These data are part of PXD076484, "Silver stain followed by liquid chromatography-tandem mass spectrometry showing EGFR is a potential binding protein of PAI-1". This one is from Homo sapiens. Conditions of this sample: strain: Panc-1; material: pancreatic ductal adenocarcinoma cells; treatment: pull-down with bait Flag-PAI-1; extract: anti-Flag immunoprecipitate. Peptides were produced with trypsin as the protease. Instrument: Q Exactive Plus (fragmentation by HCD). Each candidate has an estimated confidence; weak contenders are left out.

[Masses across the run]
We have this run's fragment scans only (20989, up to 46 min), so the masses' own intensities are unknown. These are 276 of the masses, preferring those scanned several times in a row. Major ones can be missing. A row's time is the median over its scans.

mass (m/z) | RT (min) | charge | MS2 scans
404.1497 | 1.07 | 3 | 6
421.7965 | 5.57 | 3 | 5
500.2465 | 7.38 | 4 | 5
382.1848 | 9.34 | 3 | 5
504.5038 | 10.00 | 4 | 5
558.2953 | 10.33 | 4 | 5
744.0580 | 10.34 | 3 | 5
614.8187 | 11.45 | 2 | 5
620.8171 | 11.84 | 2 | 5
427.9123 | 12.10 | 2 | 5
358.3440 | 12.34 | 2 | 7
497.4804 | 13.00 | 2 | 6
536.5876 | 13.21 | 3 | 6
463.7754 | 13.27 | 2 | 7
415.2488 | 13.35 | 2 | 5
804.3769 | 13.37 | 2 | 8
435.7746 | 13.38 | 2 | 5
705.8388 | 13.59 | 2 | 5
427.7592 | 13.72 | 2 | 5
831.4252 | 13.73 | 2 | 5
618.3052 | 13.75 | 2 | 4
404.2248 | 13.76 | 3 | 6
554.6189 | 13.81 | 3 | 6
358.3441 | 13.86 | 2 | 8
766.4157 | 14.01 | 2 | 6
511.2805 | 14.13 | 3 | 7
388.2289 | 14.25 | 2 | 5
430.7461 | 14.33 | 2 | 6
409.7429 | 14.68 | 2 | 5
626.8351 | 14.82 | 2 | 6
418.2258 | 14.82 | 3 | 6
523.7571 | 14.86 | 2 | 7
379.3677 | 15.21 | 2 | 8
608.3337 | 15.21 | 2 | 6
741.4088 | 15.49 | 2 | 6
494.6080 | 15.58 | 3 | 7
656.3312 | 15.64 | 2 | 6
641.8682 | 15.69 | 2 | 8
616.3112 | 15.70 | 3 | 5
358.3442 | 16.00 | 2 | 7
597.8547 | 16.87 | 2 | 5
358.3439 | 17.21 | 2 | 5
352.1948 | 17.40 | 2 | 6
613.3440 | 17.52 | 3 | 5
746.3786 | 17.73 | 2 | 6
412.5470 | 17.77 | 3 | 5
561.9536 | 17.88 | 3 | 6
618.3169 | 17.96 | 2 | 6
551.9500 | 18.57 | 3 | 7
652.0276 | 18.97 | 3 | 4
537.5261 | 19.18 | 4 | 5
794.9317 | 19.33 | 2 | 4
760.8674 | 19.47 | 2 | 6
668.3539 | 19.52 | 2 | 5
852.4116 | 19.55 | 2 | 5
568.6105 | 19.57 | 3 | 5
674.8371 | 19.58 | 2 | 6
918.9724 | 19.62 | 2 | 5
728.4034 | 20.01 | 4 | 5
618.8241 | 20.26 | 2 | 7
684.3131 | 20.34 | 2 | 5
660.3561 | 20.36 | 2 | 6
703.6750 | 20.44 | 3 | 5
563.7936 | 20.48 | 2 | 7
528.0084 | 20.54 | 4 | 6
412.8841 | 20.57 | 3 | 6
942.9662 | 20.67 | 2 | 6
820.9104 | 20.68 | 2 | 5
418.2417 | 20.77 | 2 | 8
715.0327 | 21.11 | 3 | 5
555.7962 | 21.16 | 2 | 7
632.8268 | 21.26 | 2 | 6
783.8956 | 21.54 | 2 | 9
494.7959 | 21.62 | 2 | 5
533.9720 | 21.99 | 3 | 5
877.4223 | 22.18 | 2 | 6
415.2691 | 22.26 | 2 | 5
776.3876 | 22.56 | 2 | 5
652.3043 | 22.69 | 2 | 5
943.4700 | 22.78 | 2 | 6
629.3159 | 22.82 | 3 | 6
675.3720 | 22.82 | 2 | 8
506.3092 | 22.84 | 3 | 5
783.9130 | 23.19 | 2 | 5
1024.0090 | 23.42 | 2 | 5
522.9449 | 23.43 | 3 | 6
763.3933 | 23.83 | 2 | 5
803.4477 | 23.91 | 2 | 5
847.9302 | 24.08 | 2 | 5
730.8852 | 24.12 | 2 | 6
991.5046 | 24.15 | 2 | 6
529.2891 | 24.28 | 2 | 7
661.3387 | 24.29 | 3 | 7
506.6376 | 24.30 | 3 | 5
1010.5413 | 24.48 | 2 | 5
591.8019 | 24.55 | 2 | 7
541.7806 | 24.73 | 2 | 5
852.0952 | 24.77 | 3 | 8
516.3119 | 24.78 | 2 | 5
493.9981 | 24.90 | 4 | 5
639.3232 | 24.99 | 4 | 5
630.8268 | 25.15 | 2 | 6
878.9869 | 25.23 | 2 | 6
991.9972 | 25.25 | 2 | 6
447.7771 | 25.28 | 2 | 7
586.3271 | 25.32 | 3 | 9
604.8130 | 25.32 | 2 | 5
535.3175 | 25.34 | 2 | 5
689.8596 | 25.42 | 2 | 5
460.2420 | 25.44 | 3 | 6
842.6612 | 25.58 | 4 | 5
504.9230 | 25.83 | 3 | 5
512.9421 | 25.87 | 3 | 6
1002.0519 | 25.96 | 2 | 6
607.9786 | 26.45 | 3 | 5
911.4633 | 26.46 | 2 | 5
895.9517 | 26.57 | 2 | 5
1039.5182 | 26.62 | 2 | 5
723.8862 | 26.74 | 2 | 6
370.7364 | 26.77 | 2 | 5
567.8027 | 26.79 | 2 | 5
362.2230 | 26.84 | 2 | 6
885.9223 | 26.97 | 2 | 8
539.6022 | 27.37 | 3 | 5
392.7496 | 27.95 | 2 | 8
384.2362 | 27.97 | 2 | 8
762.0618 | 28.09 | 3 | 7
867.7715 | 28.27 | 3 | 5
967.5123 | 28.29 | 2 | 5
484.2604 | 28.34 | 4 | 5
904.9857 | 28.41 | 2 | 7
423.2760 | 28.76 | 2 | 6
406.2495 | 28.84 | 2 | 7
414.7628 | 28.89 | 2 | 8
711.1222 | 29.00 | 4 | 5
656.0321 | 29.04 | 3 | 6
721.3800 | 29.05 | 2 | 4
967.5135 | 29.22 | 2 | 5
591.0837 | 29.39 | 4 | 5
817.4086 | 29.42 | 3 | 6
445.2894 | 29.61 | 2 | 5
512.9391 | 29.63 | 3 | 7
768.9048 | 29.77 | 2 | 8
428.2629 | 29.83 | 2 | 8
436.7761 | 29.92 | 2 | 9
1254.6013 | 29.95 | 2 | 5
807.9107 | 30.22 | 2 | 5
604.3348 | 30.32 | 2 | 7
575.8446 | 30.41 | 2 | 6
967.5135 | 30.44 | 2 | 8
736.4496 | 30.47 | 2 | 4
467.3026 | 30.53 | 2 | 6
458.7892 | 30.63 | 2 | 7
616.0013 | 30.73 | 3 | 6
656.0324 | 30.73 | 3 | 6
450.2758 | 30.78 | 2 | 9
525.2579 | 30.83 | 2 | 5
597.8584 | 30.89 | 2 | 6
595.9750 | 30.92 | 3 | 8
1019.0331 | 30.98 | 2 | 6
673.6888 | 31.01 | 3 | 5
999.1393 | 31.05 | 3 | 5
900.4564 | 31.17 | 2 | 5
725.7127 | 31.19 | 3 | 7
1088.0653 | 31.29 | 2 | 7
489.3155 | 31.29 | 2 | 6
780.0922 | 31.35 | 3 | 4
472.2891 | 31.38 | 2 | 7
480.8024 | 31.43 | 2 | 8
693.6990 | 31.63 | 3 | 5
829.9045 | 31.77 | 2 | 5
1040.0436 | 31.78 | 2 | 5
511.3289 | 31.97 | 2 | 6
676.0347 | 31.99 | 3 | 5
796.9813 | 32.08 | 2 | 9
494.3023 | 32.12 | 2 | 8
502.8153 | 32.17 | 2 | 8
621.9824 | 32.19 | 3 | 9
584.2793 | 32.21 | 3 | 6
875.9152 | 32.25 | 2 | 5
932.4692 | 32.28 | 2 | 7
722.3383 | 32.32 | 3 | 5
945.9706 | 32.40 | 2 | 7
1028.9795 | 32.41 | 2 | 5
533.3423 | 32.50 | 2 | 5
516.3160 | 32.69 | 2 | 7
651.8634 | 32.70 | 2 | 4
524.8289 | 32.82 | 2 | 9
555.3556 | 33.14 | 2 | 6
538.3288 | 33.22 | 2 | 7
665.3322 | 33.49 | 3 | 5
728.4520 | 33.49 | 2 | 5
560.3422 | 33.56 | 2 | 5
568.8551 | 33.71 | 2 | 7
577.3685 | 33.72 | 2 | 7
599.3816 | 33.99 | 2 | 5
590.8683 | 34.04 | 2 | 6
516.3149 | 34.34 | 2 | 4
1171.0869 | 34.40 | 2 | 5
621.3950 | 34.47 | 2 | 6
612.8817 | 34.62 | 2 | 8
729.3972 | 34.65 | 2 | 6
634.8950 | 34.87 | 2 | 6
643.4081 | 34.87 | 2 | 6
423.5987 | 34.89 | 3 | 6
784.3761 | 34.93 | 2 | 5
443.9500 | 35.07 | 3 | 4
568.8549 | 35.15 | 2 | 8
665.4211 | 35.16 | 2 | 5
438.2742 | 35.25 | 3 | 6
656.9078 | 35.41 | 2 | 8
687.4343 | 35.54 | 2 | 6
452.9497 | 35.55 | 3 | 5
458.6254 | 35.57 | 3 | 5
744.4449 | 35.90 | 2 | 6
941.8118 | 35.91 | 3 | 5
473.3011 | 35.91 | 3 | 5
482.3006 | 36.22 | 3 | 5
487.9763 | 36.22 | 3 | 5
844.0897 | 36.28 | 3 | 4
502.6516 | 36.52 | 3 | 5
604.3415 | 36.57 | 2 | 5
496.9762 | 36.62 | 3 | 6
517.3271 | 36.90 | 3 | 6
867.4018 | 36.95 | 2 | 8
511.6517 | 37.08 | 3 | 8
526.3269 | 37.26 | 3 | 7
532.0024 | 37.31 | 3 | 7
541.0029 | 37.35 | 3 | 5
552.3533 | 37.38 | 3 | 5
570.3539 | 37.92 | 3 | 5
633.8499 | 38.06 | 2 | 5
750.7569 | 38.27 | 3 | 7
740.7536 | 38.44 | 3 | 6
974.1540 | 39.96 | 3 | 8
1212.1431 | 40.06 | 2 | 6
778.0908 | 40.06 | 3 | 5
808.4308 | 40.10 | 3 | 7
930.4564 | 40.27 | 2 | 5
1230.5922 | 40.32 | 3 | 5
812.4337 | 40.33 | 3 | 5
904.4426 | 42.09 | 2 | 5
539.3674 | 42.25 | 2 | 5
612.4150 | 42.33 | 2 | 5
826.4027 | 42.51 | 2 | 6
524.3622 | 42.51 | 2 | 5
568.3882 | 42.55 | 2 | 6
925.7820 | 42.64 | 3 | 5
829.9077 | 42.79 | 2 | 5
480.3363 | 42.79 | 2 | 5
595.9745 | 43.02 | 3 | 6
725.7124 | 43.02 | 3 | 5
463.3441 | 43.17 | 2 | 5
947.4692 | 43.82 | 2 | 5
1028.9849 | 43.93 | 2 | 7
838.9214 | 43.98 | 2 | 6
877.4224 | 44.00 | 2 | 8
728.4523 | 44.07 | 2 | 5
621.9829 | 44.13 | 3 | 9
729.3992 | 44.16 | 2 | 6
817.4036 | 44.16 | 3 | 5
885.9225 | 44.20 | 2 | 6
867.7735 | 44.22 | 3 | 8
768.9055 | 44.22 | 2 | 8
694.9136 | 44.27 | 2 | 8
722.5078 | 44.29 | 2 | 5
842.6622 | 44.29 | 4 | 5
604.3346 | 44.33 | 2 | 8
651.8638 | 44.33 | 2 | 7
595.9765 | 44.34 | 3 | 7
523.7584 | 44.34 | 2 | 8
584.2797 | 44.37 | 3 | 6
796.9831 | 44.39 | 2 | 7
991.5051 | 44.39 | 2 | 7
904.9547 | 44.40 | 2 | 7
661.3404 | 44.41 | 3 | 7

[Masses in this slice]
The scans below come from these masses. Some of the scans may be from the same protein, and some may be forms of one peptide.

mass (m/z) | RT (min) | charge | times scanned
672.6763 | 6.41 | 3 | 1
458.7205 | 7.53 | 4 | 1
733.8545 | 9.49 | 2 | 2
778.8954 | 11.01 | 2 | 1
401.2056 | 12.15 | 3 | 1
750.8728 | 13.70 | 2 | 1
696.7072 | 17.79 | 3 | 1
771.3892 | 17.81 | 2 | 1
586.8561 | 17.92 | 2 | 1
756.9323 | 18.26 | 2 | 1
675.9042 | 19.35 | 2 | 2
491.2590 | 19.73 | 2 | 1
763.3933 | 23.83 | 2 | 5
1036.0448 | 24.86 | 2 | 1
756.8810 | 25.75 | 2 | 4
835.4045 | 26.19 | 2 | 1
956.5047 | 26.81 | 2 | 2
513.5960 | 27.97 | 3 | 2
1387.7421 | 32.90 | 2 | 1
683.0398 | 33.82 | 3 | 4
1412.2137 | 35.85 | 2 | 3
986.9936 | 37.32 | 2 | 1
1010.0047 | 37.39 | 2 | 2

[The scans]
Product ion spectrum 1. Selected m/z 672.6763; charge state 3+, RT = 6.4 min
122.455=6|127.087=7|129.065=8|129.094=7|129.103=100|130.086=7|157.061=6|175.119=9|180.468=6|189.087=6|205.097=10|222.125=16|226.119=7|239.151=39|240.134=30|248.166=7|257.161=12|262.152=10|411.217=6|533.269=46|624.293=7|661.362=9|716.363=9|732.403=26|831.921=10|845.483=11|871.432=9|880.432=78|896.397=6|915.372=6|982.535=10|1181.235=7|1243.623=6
Assignments: 175.119 -> y1, 262.152 -> y2, 533.269 -> y5, 661.362 -> y6, 732.403 -> y7, 845.483 -> y8, 982.535 -> y9, 716.363 -> y14^2+, 880.432 -> y18^2+, 257.161 -> b2, 871.432 -> y18-H2O^2+, 239.151 -> b2-H2O, 240.134 -> b2-NH3, 189.087 -> internal-ST, 226.119 -> internal-QP
Suggested sequence: KQPGSSTSSSSHLAKPSSSR - almost certain, 99%

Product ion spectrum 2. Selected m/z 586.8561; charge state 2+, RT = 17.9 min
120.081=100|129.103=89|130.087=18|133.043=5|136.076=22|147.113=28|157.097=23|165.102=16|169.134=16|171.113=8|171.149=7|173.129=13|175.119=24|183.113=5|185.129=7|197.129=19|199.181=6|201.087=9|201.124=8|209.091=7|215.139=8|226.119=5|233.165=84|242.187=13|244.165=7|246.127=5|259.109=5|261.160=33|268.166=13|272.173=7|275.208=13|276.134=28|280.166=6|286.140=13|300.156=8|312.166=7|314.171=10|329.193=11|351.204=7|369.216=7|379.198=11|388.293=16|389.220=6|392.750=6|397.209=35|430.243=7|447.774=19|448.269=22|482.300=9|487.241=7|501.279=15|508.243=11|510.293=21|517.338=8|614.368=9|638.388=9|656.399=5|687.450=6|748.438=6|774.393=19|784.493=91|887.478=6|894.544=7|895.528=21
Assignments: 147.113 -> y1, 275.208 -> y2, 388.293 -> y3, 517.338 -> y4, 784.493 -> y7, 392.750 -> y7^2+, 261.160 -> b2, 389.220 -> b3, 129.103 -> y1-H2O, 130.087 -> y1-NH3, 894.544 -> y8-H2O, 895.528 -> y8-NH3, 447.774 -> y8-H2O^2+, 448.269 -> y8-NH3^2+, 233.165 -> a2, 169.134 -> internal-PV-CO, 171.113 -> internal-VA, 197.129 -> internal-PV, 201.087 -> internal-AE, 226.119 -> internal-QP, 242.187 -> internal-LK, 268.166 -> internal-PVA, 276.134 -> internal-FQ, 300.156 -> internal-VAE, 314.171 -> internal-AEL, 397.209 -> internal-PVAE, 510.293 -> internal-PVAEL, 638.388 -> internal-PVAELK, 120.081 -> immonium F
Suggested sequence: IFQPVAELKK - almost certain, 99%

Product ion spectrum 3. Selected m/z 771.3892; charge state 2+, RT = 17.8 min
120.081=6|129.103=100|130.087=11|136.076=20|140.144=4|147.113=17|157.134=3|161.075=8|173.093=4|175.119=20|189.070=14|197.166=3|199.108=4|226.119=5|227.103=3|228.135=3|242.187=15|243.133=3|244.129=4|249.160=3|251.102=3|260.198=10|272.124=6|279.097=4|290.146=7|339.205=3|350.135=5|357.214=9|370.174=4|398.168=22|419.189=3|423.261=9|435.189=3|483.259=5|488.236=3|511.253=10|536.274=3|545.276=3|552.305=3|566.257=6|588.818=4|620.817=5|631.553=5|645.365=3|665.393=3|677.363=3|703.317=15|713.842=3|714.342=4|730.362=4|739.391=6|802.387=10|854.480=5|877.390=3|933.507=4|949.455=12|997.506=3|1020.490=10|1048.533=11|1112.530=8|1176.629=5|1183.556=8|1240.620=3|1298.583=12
Assignments: 147.113 -> y1, 260.198 -> y2, 423.261 -> y3, 552.305 -> y4, 665.393 -> y5, 997.506 -> y8, 1112.530 -> y9, 1240.620 -> y10, 620.817 -> y10^2+, 677.363 -> y11^2+, 189.070 -> b2, 545.276 -> b5, 730.362 -> b7, 877.390 -> b8, 129.103 -> y1-H2O, 130.087 -> y1-NH3, 933.507 -> y8-CH4SO, 1048.533 -> y9-CH4SO, 1176.629 -> y10-CH4SO, 588.818 -> y10-CH4SO^2+, 645.365 -> y11-CH4SO^2+, 161.075 -> a2, 739.391 -> precursor-CH4SO^2+, 136.076 -> immonium Y
Suggested sequence: GMLKDNAM(+15.99)LEYLK - almost certain, 99%
Looks chimeric with: LKDYAFVHFEDR/2 at m/z 770.39, with 175.119 -> y1, 242.187 -> b2, 290.146 -> y2, 357.214 -> b3, 419.189 -> y3, 566.257 -> y4, 703.317 -> y5, 802.387 -> y6, 949.455 -> y7, 1020.490 -> y8, 1183.556 -> y9, 1298.583 -> y10

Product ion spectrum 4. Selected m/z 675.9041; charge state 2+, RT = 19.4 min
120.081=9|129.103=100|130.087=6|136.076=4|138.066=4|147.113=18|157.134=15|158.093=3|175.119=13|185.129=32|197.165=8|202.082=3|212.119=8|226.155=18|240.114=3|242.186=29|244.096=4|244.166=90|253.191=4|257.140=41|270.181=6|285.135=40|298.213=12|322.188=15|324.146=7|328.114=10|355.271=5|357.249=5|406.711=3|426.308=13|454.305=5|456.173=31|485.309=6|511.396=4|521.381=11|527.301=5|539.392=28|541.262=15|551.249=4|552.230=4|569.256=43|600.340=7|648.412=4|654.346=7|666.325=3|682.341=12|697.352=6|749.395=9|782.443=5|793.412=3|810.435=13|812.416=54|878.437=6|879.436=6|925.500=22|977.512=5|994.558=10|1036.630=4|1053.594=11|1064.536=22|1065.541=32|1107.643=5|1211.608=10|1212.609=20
Assignments: 147.113 -> y1, 244.166 -> y2, 357.249 -> y3, 485.309 -> y4, 600.340 -> y5, 812.416 -> y7, 406.711 -> y7^2+, 925.500 -> y8, 1053.594 -> y9, 527.301 -> y9^2+, 185.129 -> b2, 298.213 -> b3, 426.308 -> b4, 539.392 -> b5, 994.558 -> b9, 1107.643 -> b10, 129.103 -> y1-H2O, 130.087 -> y1-NH3, 226.155 -> y2-H2O, 697.352 -> y6-H2O, 521.381 -> b5-H2O, 157.134 -> a2, 511.396 -> a5, 328.114 -> internal-PDD, 355.271 -> internal-IKL, 456.173 -> internal-PDDQ, 569.256 -> internal-PDDQI
Suggested sequence: LAIKLPDDQIPK - almost certain, 99%
Looks chimeric with: HFSVEGQLEFR/2 at m/z 674.84, with 175.119 -> y1, 285.135 -> b2, 322.188 -> y2, 749.395 -> y6, 878.437 -> y7, 977.512 -> y8, 1064.536 -> y9, 1211.608 -> y10

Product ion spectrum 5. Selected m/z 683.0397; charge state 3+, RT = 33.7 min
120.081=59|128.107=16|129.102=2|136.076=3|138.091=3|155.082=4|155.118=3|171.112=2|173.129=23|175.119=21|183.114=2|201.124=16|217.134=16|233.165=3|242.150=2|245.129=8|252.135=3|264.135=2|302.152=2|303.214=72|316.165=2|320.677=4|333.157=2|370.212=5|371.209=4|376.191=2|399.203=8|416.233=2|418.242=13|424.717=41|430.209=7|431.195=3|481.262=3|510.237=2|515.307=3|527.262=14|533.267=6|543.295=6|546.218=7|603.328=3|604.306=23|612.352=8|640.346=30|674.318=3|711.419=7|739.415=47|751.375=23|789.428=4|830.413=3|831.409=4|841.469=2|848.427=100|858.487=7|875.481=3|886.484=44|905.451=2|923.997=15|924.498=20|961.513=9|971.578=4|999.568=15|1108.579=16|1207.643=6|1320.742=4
Assignments: none
Suggested sequence: no reliable match

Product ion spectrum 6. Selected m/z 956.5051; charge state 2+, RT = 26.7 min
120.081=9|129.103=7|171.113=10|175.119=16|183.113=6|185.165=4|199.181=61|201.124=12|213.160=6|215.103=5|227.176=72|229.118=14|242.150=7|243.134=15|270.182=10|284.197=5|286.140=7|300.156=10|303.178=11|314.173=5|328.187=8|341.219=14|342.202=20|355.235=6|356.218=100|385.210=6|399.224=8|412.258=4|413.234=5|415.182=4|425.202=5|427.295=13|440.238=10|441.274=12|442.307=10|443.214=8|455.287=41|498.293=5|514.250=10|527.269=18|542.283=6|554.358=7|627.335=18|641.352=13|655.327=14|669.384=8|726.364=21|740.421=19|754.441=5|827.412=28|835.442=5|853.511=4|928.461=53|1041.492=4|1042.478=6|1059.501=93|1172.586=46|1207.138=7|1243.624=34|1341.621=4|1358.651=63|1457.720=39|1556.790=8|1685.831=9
Assignments: 175.119 -> y1, 303.178 -> y2, 440.238 -> y3, 527.269 -> y4, 655.327 -> y5, 726.364 -> y6, 827.412 -> y7, 928.461 -> y8, 1059.501 -> y9, 1172.586 -> y10, 1243.624 -> y11, 1358.651 -> y12, 1457.720 -> y13, 1556.790 -> y14, 1685.831 -> y15, 227.176 -> b2, 356.218 -> b3, 455.287 -> b4, 554.358 -> b5, 669.384 -> b6, 740.421 -> b7, 853.511 -> b8, 1041.492 -> y9-H2O, 1042.478 -> y9-NH3, 1341.621 -> y12-NH3, 199.181 -> a2, 427.295 -> a4, 201.124 -> internal-EV-CO, 215.103 -> internal-VD, 229.118 -> internal-EV, 243.134 -> internal-IE, 286.140 -> internal-VDA, 300.156 -> internal-DAI, 314.173 -> internal-VVD, 328.187 -> internal-EVV, 342.202 -> internal-IEV, 385.210 -> internal-VVDA, 399.224 -> internal-VDAI, 441.274 -> internal-IEVV, 443.214 -> internal-EVVD
Suggested sequence: IIEVVDAIMTTAQSHQR - almost certain, 99%

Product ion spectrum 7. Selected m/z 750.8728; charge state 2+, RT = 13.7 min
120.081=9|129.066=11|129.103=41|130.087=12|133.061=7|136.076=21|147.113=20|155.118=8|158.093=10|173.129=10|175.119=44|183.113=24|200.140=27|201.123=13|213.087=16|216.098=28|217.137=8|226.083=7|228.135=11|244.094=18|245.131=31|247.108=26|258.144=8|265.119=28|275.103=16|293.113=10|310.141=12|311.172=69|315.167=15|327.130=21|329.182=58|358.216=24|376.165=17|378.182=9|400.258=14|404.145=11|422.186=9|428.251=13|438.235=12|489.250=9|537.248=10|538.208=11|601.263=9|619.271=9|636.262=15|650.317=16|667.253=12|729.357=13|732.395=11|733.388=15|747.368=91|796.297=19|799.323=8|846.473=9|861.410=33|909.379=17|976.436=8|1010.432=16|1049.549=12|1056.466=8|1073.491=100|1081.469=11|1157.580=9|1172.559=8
Assignments: 147.113 -> y1, 438.235 -> y3, 650.317 -> y5, 747.368 -> y6, 861.410 -> y7, 976.436 -> y8, 1073.491 -> y9, 537.248 -> y9^2+, 1172.559 -> y10, 201.123 -> b2, 329.182 -> b3, 428.251 -> b4, 129.103 -> y1-H2O, 130.087 -> y1-NH3, 258.144 -> y2-NH3, 729.357 -> y6-H2O, 1056.466 -> y9-NH3, 183.113 -> b2-H2O, 311.172 -> b3-H2O, 173.129 -> a2, 400.258 -> a4, 200.140 -> internal-QV-CO, 213.087 -> internal-PD, 216.098 -> internal-SQ, 228.135 -> internal-QV, 310.141 -> internal-PPD, 315.167 -> internal-SQV, 327.130 -> internal-PDN, 601.263 -> internal-PPDYQ, 636.262 -> internal-PDNPPD, 136.076 -> immonium Y
Suggested sequence: LSQVPDNPPDYQK - almost certain, 99%
Looks chimeric with: EYEATLEEC(+57.02)C(+57.02)AK/2 at m/z 751.81, with 293.113 -> b2, 378.182 -> y3, 538.208 -> y4, 667.253 -> y5, 796.297 -> y6, 909.379 -> y7, 1010.432 -> y8, 1081.469 -> y9

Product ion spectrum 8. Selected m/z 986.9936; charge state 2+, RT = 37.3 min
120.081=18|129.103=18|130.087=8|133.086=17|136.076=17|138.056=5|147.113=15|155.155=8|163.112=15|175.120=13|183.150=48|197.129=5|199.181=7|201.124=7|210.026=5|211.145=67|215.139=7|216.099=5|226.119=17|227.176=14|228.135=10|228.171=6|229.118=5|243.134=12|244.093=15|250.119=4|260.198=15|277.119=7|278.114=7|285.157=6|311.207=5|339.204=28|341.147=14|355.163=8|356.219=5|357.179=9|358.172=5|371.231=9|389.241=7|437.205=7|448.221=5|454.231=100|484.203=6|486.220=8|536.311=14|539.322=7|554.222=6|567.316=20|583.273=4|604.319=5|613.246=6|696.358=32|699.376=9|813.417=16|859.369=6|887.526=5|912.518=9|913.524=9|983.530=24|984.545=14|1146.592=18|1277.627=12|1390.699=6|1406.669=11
Assignments: 147.113 -> y1, 260.198 -> y2, 389.241 -> y3, 536.311 -> y4, 699.376 -> y5, 813.417 -> y6, 983.530 -> y8, 1146.592 -> y9, 1277.627 -> y10, 1406.669 -> y11, 211.145 -> b2, 339.204 -> b3, 454.231 -> b4, 567.316 -> b5, 696.358 -> b6, 129.103 -> y1-H2O, 130.087 -> y1-NH3, 371.231 -> y3-H2O, 437.205 -> b4-NH3, 183.150 -> a2, 311.207 -> a3, 539.322 -> a5, 201.124 -> internal-DL-CO, 215.139 -> internal-LE-CO, 216.099 -> internal-QD-CO, 228.135 -> internal-IN, 229.118 -> internal-DL, 243.134 -> internal-LE, 244.093 -> internal-QD, 250.119 -> internal-NY-CO, 277.119 -> internal-FE, 278.114 -> internal-NY, 285.157 -> internal-GIN, 357.179 -> internal-QDL, 448.221 -> internal-YGIN, 486.220 -> internal-QDLE, 554.222 -> internal-NYFE, 120.081 -> immonium F, 136.076 -> immonium Y
Suggested sequence: (+26.02)-IAQDLEMYGINYFEIK - highly likely, 90%

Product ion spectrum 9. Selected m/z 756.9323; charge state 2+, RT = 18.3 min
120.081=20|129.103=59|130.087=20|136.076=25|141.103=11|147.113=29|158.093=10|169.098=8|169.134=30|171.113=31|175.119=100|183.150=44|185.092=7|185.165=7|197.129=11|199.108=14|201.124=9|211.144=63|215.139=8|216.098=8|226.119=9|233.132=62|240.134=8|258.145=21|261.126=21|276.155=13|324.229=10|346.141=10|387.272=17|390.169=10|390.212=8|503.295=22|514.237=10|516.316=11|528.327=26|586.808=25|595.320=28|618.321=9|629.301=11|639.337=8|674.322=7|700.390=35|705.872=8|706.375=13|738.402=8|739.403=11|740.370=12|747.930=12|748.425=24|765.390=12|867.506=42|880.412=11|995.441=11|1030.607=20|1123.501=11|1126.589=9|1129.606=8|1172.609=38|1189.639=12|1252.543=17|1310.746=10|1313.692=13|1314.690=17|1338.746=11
Assignments: 175.119 -> y1, 387.272 -> y3, 516.316 -> y4, 1189.639 -> y10, 595.320 -> y10^2+, 700.390 -> y12^2+, 211.144 -> b2, 324.229 -> b3, 1126.589 -> b10, 1338.746 -> b12, 158.093 -> y1-NH3, 1172.609 -> y10-NH3, 586.808 -> y10-NH3^2+, 183.150 -> a2, 1310.746 -> a12, 747.930 -> precursor-H2O^2+, 748.425 -> precursor-NH3^2+, 226.119 -> internal-PAG, 136.076 -> immonium Y
Suggested sequence: IPLPAGYREEIVR - almost certain, 99%

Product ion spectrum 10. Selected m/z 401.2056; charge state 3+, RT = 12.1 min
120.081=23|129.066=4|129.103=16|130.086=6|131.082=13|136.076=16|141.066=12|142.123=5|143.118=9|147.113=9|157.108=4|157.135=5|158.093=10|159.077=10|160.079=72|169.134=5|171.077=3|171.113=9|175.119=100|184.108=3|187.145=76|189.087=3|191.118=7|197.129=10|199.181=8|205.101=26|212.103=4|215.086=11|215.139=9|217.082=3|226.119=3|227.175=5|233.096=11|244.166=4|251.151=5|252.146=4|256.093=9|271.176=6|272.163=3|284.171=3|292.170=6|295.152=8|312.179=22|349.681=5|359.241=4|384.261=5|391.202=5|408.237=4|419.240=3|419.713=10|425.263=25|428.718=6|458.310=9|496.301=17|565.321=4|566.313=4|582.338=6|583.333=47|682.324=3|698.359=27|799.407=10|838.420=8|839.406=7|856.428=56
Assignments: 175.119 -> y1, 312.179 -> y2, 425.263 -> y3, 496.301 -> y4, 583.333 -> y5, 292.170 -> y5^2+, 698.359 -> y6, 349.681 -> y6^2+, 799.407 -> y7, 856.428 -> y8, 428.718 -> y8^2+, 233.096 -> b2, 157.108 -> y1-H2O, 158.093 -> y1-NH3, 295.152 -> y2-NH3, 408.237 -> y3-NH3, 565.321 -> y5-H2O, 391.202 -> y7-H2O^2+, 838.420 -> y8-H2O, 839.406 -> y8-NH3, 419.713 -> y8-H2O^2+, 215.086 -> b2-H2O, 205.101 -> a2, 131.082 -> internal-GT-CO, 141.066 -> internal-GT-H2O, 143.118 -> internal-IG-CO, 159.077 -> internal-GT, 171.113 -> internal-IG, 187.145 -> internal-TI-CO, 189.087 -> internal-TD-CO, 197.129 -> internal-TI-H2O, 215.139 -> internal-TI, 217.082 -> internal-TD, 251.151 -> internal-LH, 272.163 -> internal-TIG
Suggested sequence: MTIGTDSALHR - almost certain, 99%

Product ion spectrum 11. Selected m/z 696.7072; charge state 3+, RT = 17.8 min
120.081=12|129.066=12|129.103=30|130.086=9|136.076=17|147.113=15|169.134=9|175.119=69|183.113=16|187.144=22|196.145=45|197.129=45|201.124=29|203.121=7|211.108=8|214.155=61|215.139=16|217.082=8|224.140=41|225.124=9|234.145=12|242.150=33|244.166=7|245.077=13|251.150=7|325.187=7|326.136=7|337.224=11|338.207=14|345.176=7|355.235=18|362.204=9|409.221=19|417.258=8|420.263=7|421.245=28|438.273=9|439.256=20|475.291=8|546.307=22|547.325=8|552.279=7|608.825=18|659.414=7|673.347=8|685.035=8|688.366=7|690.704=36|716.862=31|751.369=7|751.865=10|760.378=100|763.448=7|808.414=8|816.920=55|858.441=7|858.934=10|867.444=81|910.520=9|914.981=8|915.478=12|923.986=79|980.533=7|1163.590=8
Assignments: 175.119 -> y1, 417.258 -> y3, 409.221 -> y6^2+, 552.279 -> y9^2+, 608.825 -> y10^2+, 673.347 -> y11^2+, 716.862 -> y12^2+, 760.378 -> y13^2+, 816.920 -> y14^2+, 867.444 -> y15^2+, 923.986 -> y16^2+, 980.533 -> y17^2+, 242.150 -> b2, 355.235 -> b3, 751.369 -> y13-H2O^2+, 751.865 -> y13-NH3^2+, 808.414 -> y14-NH3^2+, 858.441 -> y15-H2O^2+, 858.934 -> y15-NH3^2+, 914.981 -> y16-H2O^2+, 915.478 -> y16-NH3^2+, 224.140 -> b2-H2O, 225.124 -> b2-NH3, 337.224 -> b3-H2O, 338.207 -> b3-NH3, 438.273 -> b4-H2O, 439.256 -> b4-NH3, 214.155 -> a2, 690.704 -> precursor-H2O^3+, 183.113 -> internal-LS-H2O, 187.144 -> internal-LT-CO, 197.129 -> internal-LT-H2O, 201.124 -> internal-LS, 215.139 -> internal-LT, 217.082 -> internal-SE, 245.077 -> internal-DE
Suggested sequence: QLLTLSSELSQARDENKR - almost certain, 99%

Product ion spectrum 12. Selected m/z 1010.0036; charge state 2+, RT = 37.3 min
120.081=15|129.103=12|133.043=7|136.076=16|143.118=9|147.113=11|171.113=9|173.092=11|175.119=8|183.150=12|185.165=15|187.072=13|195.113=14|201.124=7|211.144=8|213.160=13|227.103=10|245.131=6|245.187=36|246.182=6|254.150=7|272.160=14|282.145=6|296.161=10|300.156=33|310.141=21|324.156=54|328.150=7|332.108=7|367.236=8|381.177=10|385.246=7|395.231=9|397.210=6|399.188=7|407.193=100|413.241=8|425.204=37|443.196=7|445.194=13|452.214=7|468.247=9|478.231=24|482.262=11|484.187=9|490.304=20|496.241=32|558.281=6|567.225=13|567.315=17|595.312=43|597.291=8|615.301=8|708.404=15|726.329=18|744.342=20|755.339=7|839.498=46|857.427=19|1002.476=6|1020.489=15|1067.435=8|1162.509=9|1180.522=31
Assignments: 245.187 -> y2, 187.072 -> b2, 300.156 -> b3, 413.241 -> b4, 615.301 -> b6, 744.342 -> b7, 857.427 -> b8, 1020.489 -> b9, 1180.522 -> b10, 282.145 -> b3-H2O, 395.231 -> b4-H2O, 482.262 -> b5-H2O, 597.291 -> b6-H2O, 726.329 -> b7-H2O, 1002.476 -> b9-H2O, 1162.509 -> b10-H2O, 272.160 -> a3, 385.246 -> a4, 310.141 -> internal-PET-H2O, 324.156 -> internal-PPE, 328.150 -> internal-PET, 332.108 -> internal-SDE, 399.188 -> internal-PETA, 425.204 -> internal-PPET, 445.194 -> internal-LSDE, 484.187 -> internal-C(+57.02)PPE, 496.241 -> internal-PPETA, 595.312 -> internal-PPETAV, 133.043 -> immonium C(cam), 136.076 -> immonium Y
Suggested sequence: EGILSDEIYC(+57.02)PPETAVLL - almost certain, 99%

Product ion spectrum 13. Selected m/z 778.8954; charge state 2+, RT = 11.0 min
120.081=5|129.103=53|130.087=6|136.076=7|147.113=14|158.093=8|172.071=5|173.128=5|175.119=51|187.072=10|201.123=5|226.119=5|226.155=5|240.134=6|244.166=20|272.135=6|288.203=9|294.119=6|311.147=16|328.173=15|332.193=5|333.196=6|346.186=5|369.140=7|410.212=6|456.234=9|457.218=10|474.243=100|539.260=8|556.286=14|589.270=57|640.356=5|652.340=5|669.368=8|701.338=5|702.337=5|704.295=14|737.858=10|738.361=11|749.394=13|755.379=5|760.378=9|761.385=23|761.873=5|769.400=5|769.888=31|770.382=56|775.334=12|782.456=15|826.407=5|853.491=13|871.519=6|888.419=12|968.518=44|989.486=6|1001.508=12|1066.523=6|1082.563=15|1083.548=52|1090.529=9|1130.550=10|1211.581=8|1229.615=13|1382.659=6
Assignments: 175.119 -> y1, 346.186 -> y3, 474.243 -> y4, 589.270 -> y5, 704.295 -> y6, 775.334 -> y7, 888.419 -> y8, 1001.508 -> y9, 1130.550 -> y10, 1229.615 -> y11, 172.071 -> b2, 328.173 -> b3, 556.286 -> b5, 669.368 -> b6, 782.456 -> b7, 853.491 -> b8, 968.518 -> b9, 1083.548 -> b10, 1382.659 -> b13, 158.093 -> y1-NH3, 272.135 -> y2-NH3, 456.234 -> y4-H2O, 457.218 -> y4-NH3, 311.147 -> b3-NH3, 410.212 -> b4-NH3, 539.260 -> b5-NH3, 652.340 -> b6-NH3, 1066.523 -> b10-NH3, 769.888 -> precursor-H2O^2+, 770.382 -> precursor-NH3^2+, 187.072 -> internal-AN(+0.98)
Suggested sequence: NGRVEIIAN(+0.98)DQGNR - almost certain, 99%

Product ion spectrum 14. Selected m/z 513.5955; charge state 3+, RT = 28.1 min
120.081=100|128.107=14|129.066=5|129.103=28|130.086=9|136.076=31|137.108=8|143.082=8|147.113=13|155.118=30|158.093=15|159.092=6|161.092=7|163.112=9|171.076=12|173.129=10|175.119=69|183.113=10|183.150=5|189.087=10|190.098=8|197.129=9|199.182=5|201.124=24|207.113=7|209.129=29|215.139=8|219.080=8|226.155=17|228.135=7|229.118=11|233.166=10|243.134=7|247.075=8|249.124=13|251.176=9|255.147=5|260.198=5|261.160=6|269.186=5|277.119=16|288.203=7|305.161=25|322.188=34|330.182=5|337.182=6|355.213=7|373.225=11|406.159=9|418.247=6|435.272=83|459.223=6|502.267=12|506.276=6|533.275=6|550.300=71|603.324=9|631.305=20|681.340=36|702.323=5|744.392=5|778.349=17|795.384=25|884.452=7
Assignments: 175.119 -> y1, 322.188 -> y2, 435.272 -> y3, 550.300 -> y4, 681.340 -> y5, 795.384 -> y6, 226.155 -> b2, 373.225 -> b3, 502.267 -> b4, 631.305 -> b5, 744.392 -> b6, 158.093 -> y1-NH3, 305.161 -> y2-NH3, 418.247 -> y3-NH3, 533.275 -> y4-NH3, 209.129 -> b2-NH3, 355.213 -> b3-H2O, 201.124 -> internal-DL-CO, 215.139 -> internal-EL-CO, 219.080 -> internal-MD-CO, 228.135 -> internal-LN, 229.118 -> internal-DL, 233.166 -> internal-LF-CO, 243.134 -> internal-EL, 247.075 -> internal-MD, 249.124 -> internal-FE-CO, 261.160 -> internal-LF, 277.119 -> internal-FE, 406.159 -> internal-FEE, 120.081 -> immonium F
Suggested sequence: (+26.02)-AKFEELNMDLFR - highly likely, 85%

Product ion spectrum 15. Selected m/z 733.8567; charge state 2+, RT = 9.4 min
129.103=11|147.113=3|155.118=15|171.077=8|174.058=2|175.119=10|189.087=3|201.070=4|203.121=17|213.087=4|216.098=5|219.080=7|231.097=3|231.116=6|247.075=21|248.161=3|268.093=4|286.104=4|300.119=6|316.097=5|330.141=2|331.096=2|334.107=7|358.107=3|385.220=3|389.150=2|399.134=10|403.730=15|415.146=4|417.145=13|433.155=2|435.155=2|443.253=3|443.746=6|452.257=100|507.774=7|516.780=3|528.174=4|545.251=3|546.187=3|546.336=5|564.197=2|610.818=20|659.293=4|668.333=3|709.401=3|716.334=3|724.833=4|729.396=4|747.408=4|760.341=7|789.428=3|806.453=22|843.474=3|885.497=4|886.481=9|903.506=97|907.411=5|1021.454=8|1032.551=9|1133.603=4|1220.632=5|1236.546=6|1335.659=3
Assignments: 175.119 -> y1, 546.336 -> y4, 709.401 -> y5, 806.453 -> y6, 403.730 -> y6^2+, 903.506 -> y7, 452.257 -> y7^2+, 1032.551 -> y8, 516.780 -> y8^2+, 1133.603 -> y9, 1220.632 -> y10, 610.818 -> y10^2+, 1335.659 -> y11, 668.333 -> y11^2+, 247.075 -> b2, 334.107 -> b3, 435.155 -> b4, 564.197 -> b5, 789.428 -> y6-NH3, 885.497 -> y7-H2O, 886.481 -> y7-NH3, 443.253 -> y7-H2O^2+, 443.746 -> y7-NH3^2+, 507.774 -> y8-H2O^2+, 316.097 -> b3-H2O, 417.145 -> b4-H2O, 546.187 -> b5-H2O, 219.080 -> a2, 171.077 -> internal-ST-H2O, 189.087 -> internal-ST, 213.087 -> internal-TE-H2O, 216.098 -> internal-SQ, 231.097 -> internal-TE, 433.155 -> internal-DSTE, 729.396 -> internal-PPYSQK(+28.03)
Suggested sequence: MDSTEPPYSQK(+28.03)R - highly likely, 85%

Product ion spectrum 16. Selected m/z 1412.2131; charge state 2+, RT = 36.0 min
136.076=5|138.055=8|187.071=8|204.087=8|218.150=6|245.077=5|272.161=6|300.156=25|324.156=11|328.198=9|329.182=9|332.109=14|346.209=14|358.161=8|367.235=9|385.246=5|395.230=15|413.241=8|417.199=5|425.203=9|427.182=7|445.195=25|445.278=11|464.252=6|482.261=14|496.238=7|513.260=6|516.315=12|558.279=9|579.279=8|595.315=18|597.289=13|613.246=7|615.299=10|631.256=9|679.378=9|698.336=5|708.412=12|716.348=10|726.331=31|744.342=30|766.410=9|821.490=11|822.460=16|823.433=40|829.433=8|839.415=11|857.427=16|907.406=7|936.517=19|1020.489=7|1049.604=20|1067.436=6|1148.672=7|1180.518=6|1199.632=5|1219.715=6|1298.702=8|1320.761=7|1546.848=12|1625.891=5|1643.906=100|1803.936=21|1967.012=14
Compared with scan 12, the neutral mass is about 804.42 Da heavier. Recurring here: scan 12's b2, b3, b4, b6, b7, b8, b9 and b10. Shifted by that mass: that scan's y2 to 1049.604 (y10 here).
Assignments: 218.150 -> y2, 346.209 -> y3, 445.278 -> y4, 516.315 -> y5, 679.378 -> y6, 766.410 -> y7, 823.433 -> y8, 936.517 -> y9, 1049.604 -> y10, 1148.672 -> y11, 1219.715 -> y12, 1320.761 -> y13, 1546.848 -> y15, 1643.906 -> y16, 822.460 -> y16^2+, 1803.936 -> y17, 1967.012 -> y18, 187.071 -> b2, 300.156 -> b3, 413.241 -> b4, 615.299 -> b6, 744.342 -> b7, 857.427 -> b8, 1020.489 -> b9, 1180.518 -> b10, 328.198 -> y3-H2O, 329.182 -> y3-NH3, 1625.891 -> y16-H2O, 395.230 -> b4-H2O, 482.261 -> b5-H2O, 597.289 -> b6-H2O, 726.331 -> b7-H2O, 839.415 -> b8-H2O, 272.161 -> a3, 385.246 -> a4, 716.348 -> a7, 829.433 -> a8, 245.077 -> internal-DE, 324.156 -> internal-PPE, 332.109 -> internal-SDE, 358.161 -> internal-DEI, 425.203 -> internal-PPET, 445.195 -> internal-LSDE, 496.238 -> internal-PPETA, 136.076 -> immonium Y
Suggested sequence: EGILSDEIYC(+57.02)PPETAVLLGSYAVQAK - almost certain, 99%

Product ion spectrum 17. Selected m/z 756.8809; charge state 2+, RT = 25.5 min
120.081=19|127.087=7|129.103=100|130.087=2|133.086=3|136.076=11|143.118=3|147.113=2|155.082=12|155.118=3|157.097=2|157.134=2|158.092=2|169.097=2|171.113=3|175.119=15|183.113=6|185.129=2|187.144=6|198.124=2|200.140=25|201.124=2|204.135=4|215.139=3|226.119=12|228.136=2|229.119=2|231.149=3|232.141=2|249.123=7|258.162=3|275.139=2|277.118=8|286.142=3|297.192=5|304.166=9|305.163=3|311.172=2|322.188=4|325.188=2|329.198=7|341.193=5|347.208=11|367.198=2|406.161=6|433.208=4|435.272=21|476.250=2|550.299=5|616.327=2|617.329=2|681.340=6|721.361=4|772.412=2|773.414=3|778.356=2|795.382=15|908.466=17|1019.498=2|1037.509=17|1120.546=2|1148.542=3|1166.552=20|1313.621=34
Compared with scan 14, this peptide measures about 26.02 Da lighter. The peaks in common include scan 14's y1, y2, y3, y4, y5 and y6. Shifted by that mass: scan 14's b2 to 200.140, b3 to 347.208, b4 to 476.250.
Assignments: 175.119 -> y1, 322.188 -> y2, 435.272 -> y3, 550.299 -> y4, 681.340 -> y5, 795.382 -> y6, 908.466 -> y7, 1037.509 -> y8, 1166.552 -> y9, 1313.621 -> y10, 721.361 -> y11^2+, 200.140 -> b2, 347.208 -> b3, 476.250 -> b4, 158.092 -> y1-NH3, 305.163 -> y2-NH3, 778.356 -> y6-NH3, 1019.498 -> y8-H2O, 1148.542 -> y9-H2O, 183.113 -> b2-NH3, 329.198 -> b3-H2O, 201.124 -> internal-DL-CO, 228.136 -> internal-LN, 229.119 -> internal-DL, 249.123 -> internal-FE-CO, 277.118 -> internal-FE, 406.161 -> internal-FEE, 120.081 -> immonium F
Suggested sequence: AKFEELNMDLFR - almost certain, 99%

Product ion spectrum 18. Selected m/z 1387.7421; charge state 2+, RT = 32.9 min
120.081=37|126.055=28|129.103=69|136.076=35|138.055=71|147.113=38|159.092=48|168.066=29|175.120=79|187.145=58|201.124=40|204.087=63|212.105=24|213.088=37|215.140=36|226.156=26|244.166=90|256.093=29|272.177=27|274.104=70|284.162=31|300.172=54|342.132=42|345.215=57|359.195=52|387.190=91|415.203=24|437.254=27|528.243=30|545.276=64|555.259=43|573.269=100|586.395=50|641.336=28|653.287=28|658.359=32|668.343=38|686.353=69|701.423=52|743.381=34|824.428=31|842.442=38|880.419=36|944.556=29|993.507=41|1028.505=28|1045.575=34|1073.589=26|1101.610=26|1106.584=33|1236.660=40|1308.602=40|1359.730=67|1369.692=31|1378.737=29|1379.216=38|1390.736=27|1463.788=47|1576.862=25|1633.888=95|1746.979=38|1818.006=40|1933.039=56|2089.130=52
Assignments: 147.113 -> y1, 244.166 -> y2, 345.215 -> y3, 586.395 -> y5, 701.423 -> y6, 944.556 -> y8, 1073.589 -> y9, 1236.660 -> y10, 1463.788 -> y12, 1576.862 -> y13, 1633.888 -> y14, 1746.979 -> y15, 1818.006 -> y16, 1933.039 -> y17, 2089.130 -> y19, 1101.610 -> y20^2+, 274.104 -> b3, 387.190 -> b4, 573.269 -> b5, 686.353 -> b6, 743.381 -> b7, 842.442 -> b8, 1028.505 -> b10, 129.103 -> y1-H2O, 226.156 -> y2-H2O, 256.093 -> b3-H2O, 555.259 -> b5-H2O, 668.343 -> b6-H2O, 824.428 -> b8-H2O, 359.195 -> a4, 545.276 -> a5, 658.359 -> a6, 1378.737 -> precursor-H2O^2+, 1379.216 -> precursor-NH3^2+, 187.145 -> internal-LT-CO, 215.140 -> internal-LT, 272.177 -> internal-LW-CO, 300.172 -> internal-LW, 136.076 -> immonium Y, 159.092 -> immonium W
Suggested sequence: GTDLWLGVDALGLNIYEKDDKLTPK - almost certain, 99%

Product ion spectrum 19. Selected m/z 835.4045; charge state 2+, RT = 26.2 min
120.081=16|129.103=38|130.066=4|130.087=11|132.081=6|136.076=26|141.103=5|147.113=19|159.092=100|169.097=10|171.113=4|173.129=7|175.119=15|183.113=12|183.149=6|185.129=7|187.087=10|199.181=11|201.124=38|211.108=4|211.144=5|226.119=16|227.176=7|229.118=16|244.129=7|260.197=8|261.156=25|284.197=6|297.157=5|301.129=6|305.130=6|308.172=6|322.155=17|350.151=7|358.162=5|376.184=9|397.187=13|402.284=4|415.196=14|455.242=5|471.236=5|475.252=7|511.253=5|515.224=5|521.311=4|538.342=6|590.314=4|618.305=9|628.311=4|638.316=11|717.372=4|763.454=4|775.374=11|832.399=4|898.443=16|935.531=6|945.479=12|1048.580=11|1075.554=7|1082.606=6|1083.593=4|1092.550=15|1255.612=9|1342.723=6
Assignments: 147.113 -> y1, 261.156 -> y2, 376.184 -> y3, 475.252 -> y4, 638.316 -> y5, 775.374 -> y6, 945.479 -> y8, 1092.550 -> y9, 1255.612 -> y10, 628.311 -> y10^2+, 229.118 -> b2, 415.196 -> b3, 129.103 -> y1-H2O, 130.087 -> y1-NH3, 244.129 -> y2-NH3, 211.108 -> b2-H2O, 397.187 -> b3-H2O, 201.124 -> a2, 171.113 -> internal-GL, 301.129 -> internal-HY, 308.172 -> internal-GLH, 322.155 -> internal-WY-CO, 350.151 -> internal-WY, 455.242 -> internal-FGLH, 471.236 -> internal-GLHY, 515.224 -> internal-HYVD, 120.081 -> immonium F, 136.076 -> immonium Y, 159.092 -> immonium W
Suggested sequence: EVWYFGLHYVDNK - almost certain, 99%

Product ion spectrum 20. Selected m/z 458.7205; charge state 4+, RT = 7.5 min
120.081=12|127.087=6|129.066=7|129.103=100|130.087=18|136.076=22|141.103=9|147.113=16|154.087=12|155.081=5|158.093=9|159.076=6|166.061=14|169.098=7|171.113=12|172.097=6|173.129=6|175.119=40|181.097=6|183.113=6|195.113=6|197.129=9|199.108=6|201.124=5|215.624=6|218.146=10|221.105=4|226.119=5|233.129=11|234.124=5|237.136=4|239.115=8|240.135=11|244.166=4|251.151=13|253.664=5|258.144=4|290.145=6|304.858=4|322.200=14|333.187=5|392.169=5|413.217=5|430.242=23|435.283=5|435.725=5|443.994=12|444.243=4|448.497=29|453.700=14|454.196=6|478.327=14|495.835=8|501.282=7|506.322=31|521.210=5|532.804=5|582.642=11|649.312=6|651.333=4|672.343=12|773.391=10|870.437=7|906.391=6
Assignments: 175.119 -> y1, 392.169 -> y3, 521.210 -> y4, 649.312 -> y5, 906.391 -> y7, 453.700 -> y7^2+, 251.151 -> b2, 158.093 -> y1-NH3, 136.076 -> immonium Y
Suggested sequence: IHTGEKPYPC(+57.02)KEC(+57.02)GR - highly likely, 90%

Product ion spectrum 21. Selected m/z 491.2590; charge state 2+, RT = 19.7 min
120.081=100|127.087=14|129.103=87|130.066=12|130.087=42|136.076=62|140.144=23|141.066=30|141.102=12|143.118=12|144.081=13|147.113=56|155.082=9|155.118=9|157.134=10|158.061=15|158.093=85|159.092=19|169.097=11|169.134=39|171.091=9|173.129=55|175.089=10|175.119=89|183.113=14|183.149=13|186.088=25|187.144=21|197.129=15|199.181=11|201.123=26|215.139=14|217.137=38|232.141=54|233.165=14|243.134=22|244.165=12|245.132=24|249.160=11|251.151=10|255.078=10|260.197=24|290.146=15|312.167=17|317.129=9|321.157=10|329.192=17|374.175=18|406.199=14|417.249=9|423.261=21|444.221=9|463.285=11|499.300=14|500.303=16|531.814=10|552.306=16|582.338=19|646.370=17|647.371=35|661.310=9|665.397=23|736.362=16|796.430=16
Against scan 3, this peptide measures about 560.26 Da lighter. Shared peaks include scan 3's y1, y2, y3 and y4. Shifted by that mass: that scan's b8 to 317.129 (b3 here).
Assignments: 147.113 -> y1, 260.197 -> y2, 423.261 -> y3, 552.306 -> y4, 796.430 -> y6, 186.088 -> b2, 317.129 -> b3, 129.103 -> y1-H2O, 130.087 -> y1-NH3, 158.093 -> a2, 374.175 -> internal-MLE, 406.199 -> internal-LEY, 136.076 -> immonium Y
Suggested sequence: NAMLEYLK - almost certain, 99%

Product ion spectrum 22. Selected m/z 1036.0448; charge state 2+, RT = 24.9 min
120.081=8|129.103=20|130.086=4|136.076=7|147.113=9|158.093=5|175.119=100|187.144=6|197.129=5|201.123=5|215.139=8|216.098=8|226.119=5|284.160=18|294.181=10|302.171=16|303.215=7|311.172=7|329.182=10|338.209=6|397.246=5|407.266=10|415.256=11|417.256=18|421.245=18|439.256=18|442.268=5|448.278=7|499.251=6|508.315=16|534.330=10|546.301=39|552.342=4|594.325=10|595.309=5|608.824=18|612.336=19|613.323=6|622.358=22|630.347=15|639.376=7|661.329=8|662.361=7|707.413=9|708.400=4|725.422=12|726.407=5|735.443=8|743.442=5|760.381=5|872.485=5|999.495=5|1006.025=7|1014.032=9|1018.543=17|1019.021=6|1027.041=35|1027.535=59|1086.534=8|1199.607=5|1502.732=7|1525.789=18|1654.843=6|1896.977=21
Against scan 11, the neutral mass is about 17.02 Da lighter. Shared peaks include scan 11's y1, y3, y10^2+ and y13^2+. Moved by the same mass: that scan's b3 to 338.209.
Assignments: 175.119 -> y1, 303.215 -> y2, 417.256 -> y3, 546.301 -> y4, 661.329 -> y5, 608.824 -> y10^2+, 760.381 -> y13^2+, 338.209 -> b3, 439.256 -> b4, 552.342 -> b5, 639.376 -> b6, 726.407 -> b7, 1525.789 -> b14, 1654.843 -> b15, 1896.977 -> b17, 158.093 -> y1-NH3, 999.495 -> y8-NH3, 1086.534 -> y9-NH3, 1199.607 -> y10-NH3, 1502.732 -> y13-NH3, 421.245 -> b4-H2O, 534.330 -> b5-H2O, 708.400 -> b7-H2O, 197.129 -> a2, 1027.041 -> precursor-H2O^2+, 1027.535 -> precursor-NH3^2+, 187.144 -> internal-LT-CO, 201.123 -> internal-LS, 215.139 -> internal-LT, 216.098 -> internal-SQ, 284.160 -> internal-TLS-H2O, 302.171 -> internal-TLS, 311.172 -> internal-LSQ-H2O, 329.182 -> internal-LSQ, 415.256 -> internal-LTLS
Suggested sequence: (-17.03)-QLLTLSSELSQARDENKR - almost certain, 99%

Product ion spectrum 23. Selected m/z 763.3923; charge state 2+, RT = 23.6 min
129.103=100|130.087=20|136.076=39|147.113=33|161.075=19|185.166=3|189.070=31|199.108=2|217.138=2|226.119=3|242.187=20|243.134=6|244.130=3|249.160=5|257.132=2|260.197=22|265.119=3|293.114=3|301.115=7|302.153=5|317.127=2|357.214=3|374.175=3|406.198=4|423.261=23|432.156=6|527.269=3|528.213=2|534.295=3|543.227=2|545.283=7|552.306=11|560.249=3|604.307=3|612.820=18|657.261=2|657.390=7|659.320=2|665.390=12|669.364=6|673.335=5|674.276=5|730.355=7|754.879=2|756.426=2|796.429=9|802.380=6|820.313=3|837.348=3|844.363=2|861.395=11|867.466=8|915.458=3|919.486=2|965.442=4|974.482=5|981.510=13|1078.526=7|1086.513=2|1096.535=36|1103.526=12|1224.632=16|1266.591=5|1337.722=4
Against scan 3, this peptide measures about 15.99 Da lighter. Shared peaks include that scan's b2, b7, y1, y2, y3, y4 and y5. Moved by the same mass, divided by the ion's charge: that scan's b8 to 861.395, y8 to 981.510, y9 to 1096.535, y10 to 1224.632, y10^2+ to 612.820.
Assignments: 147.113 -> y1, 260.197 -> y2, 423.261 -> y3, 552.306 -> y4, 665.390 -> y5, 796.429 -> y6, 867.466 -> y7, 981.510 -> y8, 1096.535 -> y9, 1224.632 -> y10, 612.820 -> y10^2+, 1337.722 -> y11, 669.364 -> y11^2+, 189.070 -> b2, 302.153 -> b3, 659.320 -> b6, 730.355 -> b7, 861.395 -> b8, 974.482 -> b9, 1103.526 -> b10, 1266.591 -> b11, 129.103 -> y1-H2O, 130.087 -> y1-NH3, 242.187 -> y2-H2O, 534.295 -> y4-H2O, 1078.526 -> y9-H2O, 604.307 -> y10-NH3^2+, 527.269 -> b5-H2O, 161.075 -> a2, 754.879 -> precursor-NH3^2+, 243.134 -> internal-LE, 244.130 -> internal-KD, 265.119 -> internal-EY-CO, 293.114 -> internal-EY, 301.115 -> internal-DNA, 317.127 -> internal-NAM, 357.214 -> internal-LKD, 374.175 -> internal-MLE, 406.198 -> internal-LEY, 432.156 -> internal-DNAM, 136.076 -> immonium Y
Suggested sequence: GMLKDNAMLEYLK - almost certain, 99%

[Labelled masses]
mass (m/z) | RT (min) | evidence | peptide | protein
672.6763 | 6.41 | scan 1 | KQPGSSTSSSSHLAKPSSSR | OBI1
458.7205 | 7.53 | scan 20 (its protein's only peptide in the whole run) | IHTGEKPYPC(+57.02)KEC(+57.02)GR | REPIN1 (rests on one peptide)
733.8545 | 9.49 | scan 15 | MDSTEPPYSQK(+28.03)R | EEF1A1 (or a close relative)
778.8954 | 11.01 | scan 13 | NGRVEIIAN(+0.98)DQGNR | HSPA5
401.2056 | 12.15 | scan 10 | MTIGTDSALHR | PFKP (or a close relative)
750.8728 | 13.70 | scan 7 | LSQVPDNPPDYQK | LSS
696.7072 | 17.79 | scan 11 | QLLTLSSELSQARDENKR | EZR
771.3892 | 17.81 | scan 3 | GMLKDNAM(+15.99)LEYLK | EZR
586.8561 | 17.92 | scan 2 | IFQPVAELKK | PFKP
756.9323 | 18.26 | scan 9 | IPLPAGYREEIVR | LSS
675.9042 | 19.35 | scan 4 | LAIKLPDDQIPK | PFKP
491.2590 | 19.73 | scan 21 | NAMLEYLK | EZR
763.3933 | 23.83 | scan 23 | GMLKDNAMLEYLK | EZR
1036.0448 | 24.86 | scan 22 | (-17.03)-QLLTLSSELSQARDENKR | EZR
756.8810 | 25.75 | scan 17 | AKFEELNMDLFR | HSPA5
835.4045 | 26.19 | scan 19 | EVWYFGLHYVDNK | EZR
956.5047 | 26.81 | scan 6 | IIEVVDAIMTTAQSHQR | PFKP
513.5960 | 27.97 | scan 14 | (+26.02)-AKFEELNMDLFR | HSPA5
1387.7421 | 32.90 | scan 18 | GTDLWLGVDALGLNIYEKDDKLTPK | EZR
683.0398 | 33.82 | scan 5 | unknown | -
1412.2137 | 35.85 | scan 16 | EGILSDEIYC(+57.02)PPETAVLLGSYAVQAK | EZR
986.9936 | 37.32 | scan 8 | (+26.02)-IAQDLEMYGINYFEIK | EZR
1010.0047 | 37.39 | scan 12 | EGILSDEIYC(+57.02)PPETAVLL | EZR

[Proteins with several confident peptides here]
- Scans 2, 4, 6 and 10: 4 peptides of ATP-dependent 6-phosphofructokinase, platelet type (PFKP, Q01813). These scans cover residues 183-210, 397-408 and 728-737 of its 784 residues. 1 of the peptides could also come from a close relative.
- Scans 3, 8, 11, 12, 16, 18, 19, 21, 22 and 23: 8 peptides of Ezrin (EZR, P15311). These scans cover residues 41-53, 108-133, 181-209, 213-237 and 530-547 of its 586 residues.
- Scans 7 and 9: 2 peptides of Lanosterol synthase (LSS, P48449). These scans cover residues 117-129 and 420-432 of its 732 residues.
- Scans 13, 14 and 17: 2 peptides of Endoplasmic reticulum chaperone BiP (HSPA5, P11021). These scans cover residues 47-60 and 325-336 of its 654 residues.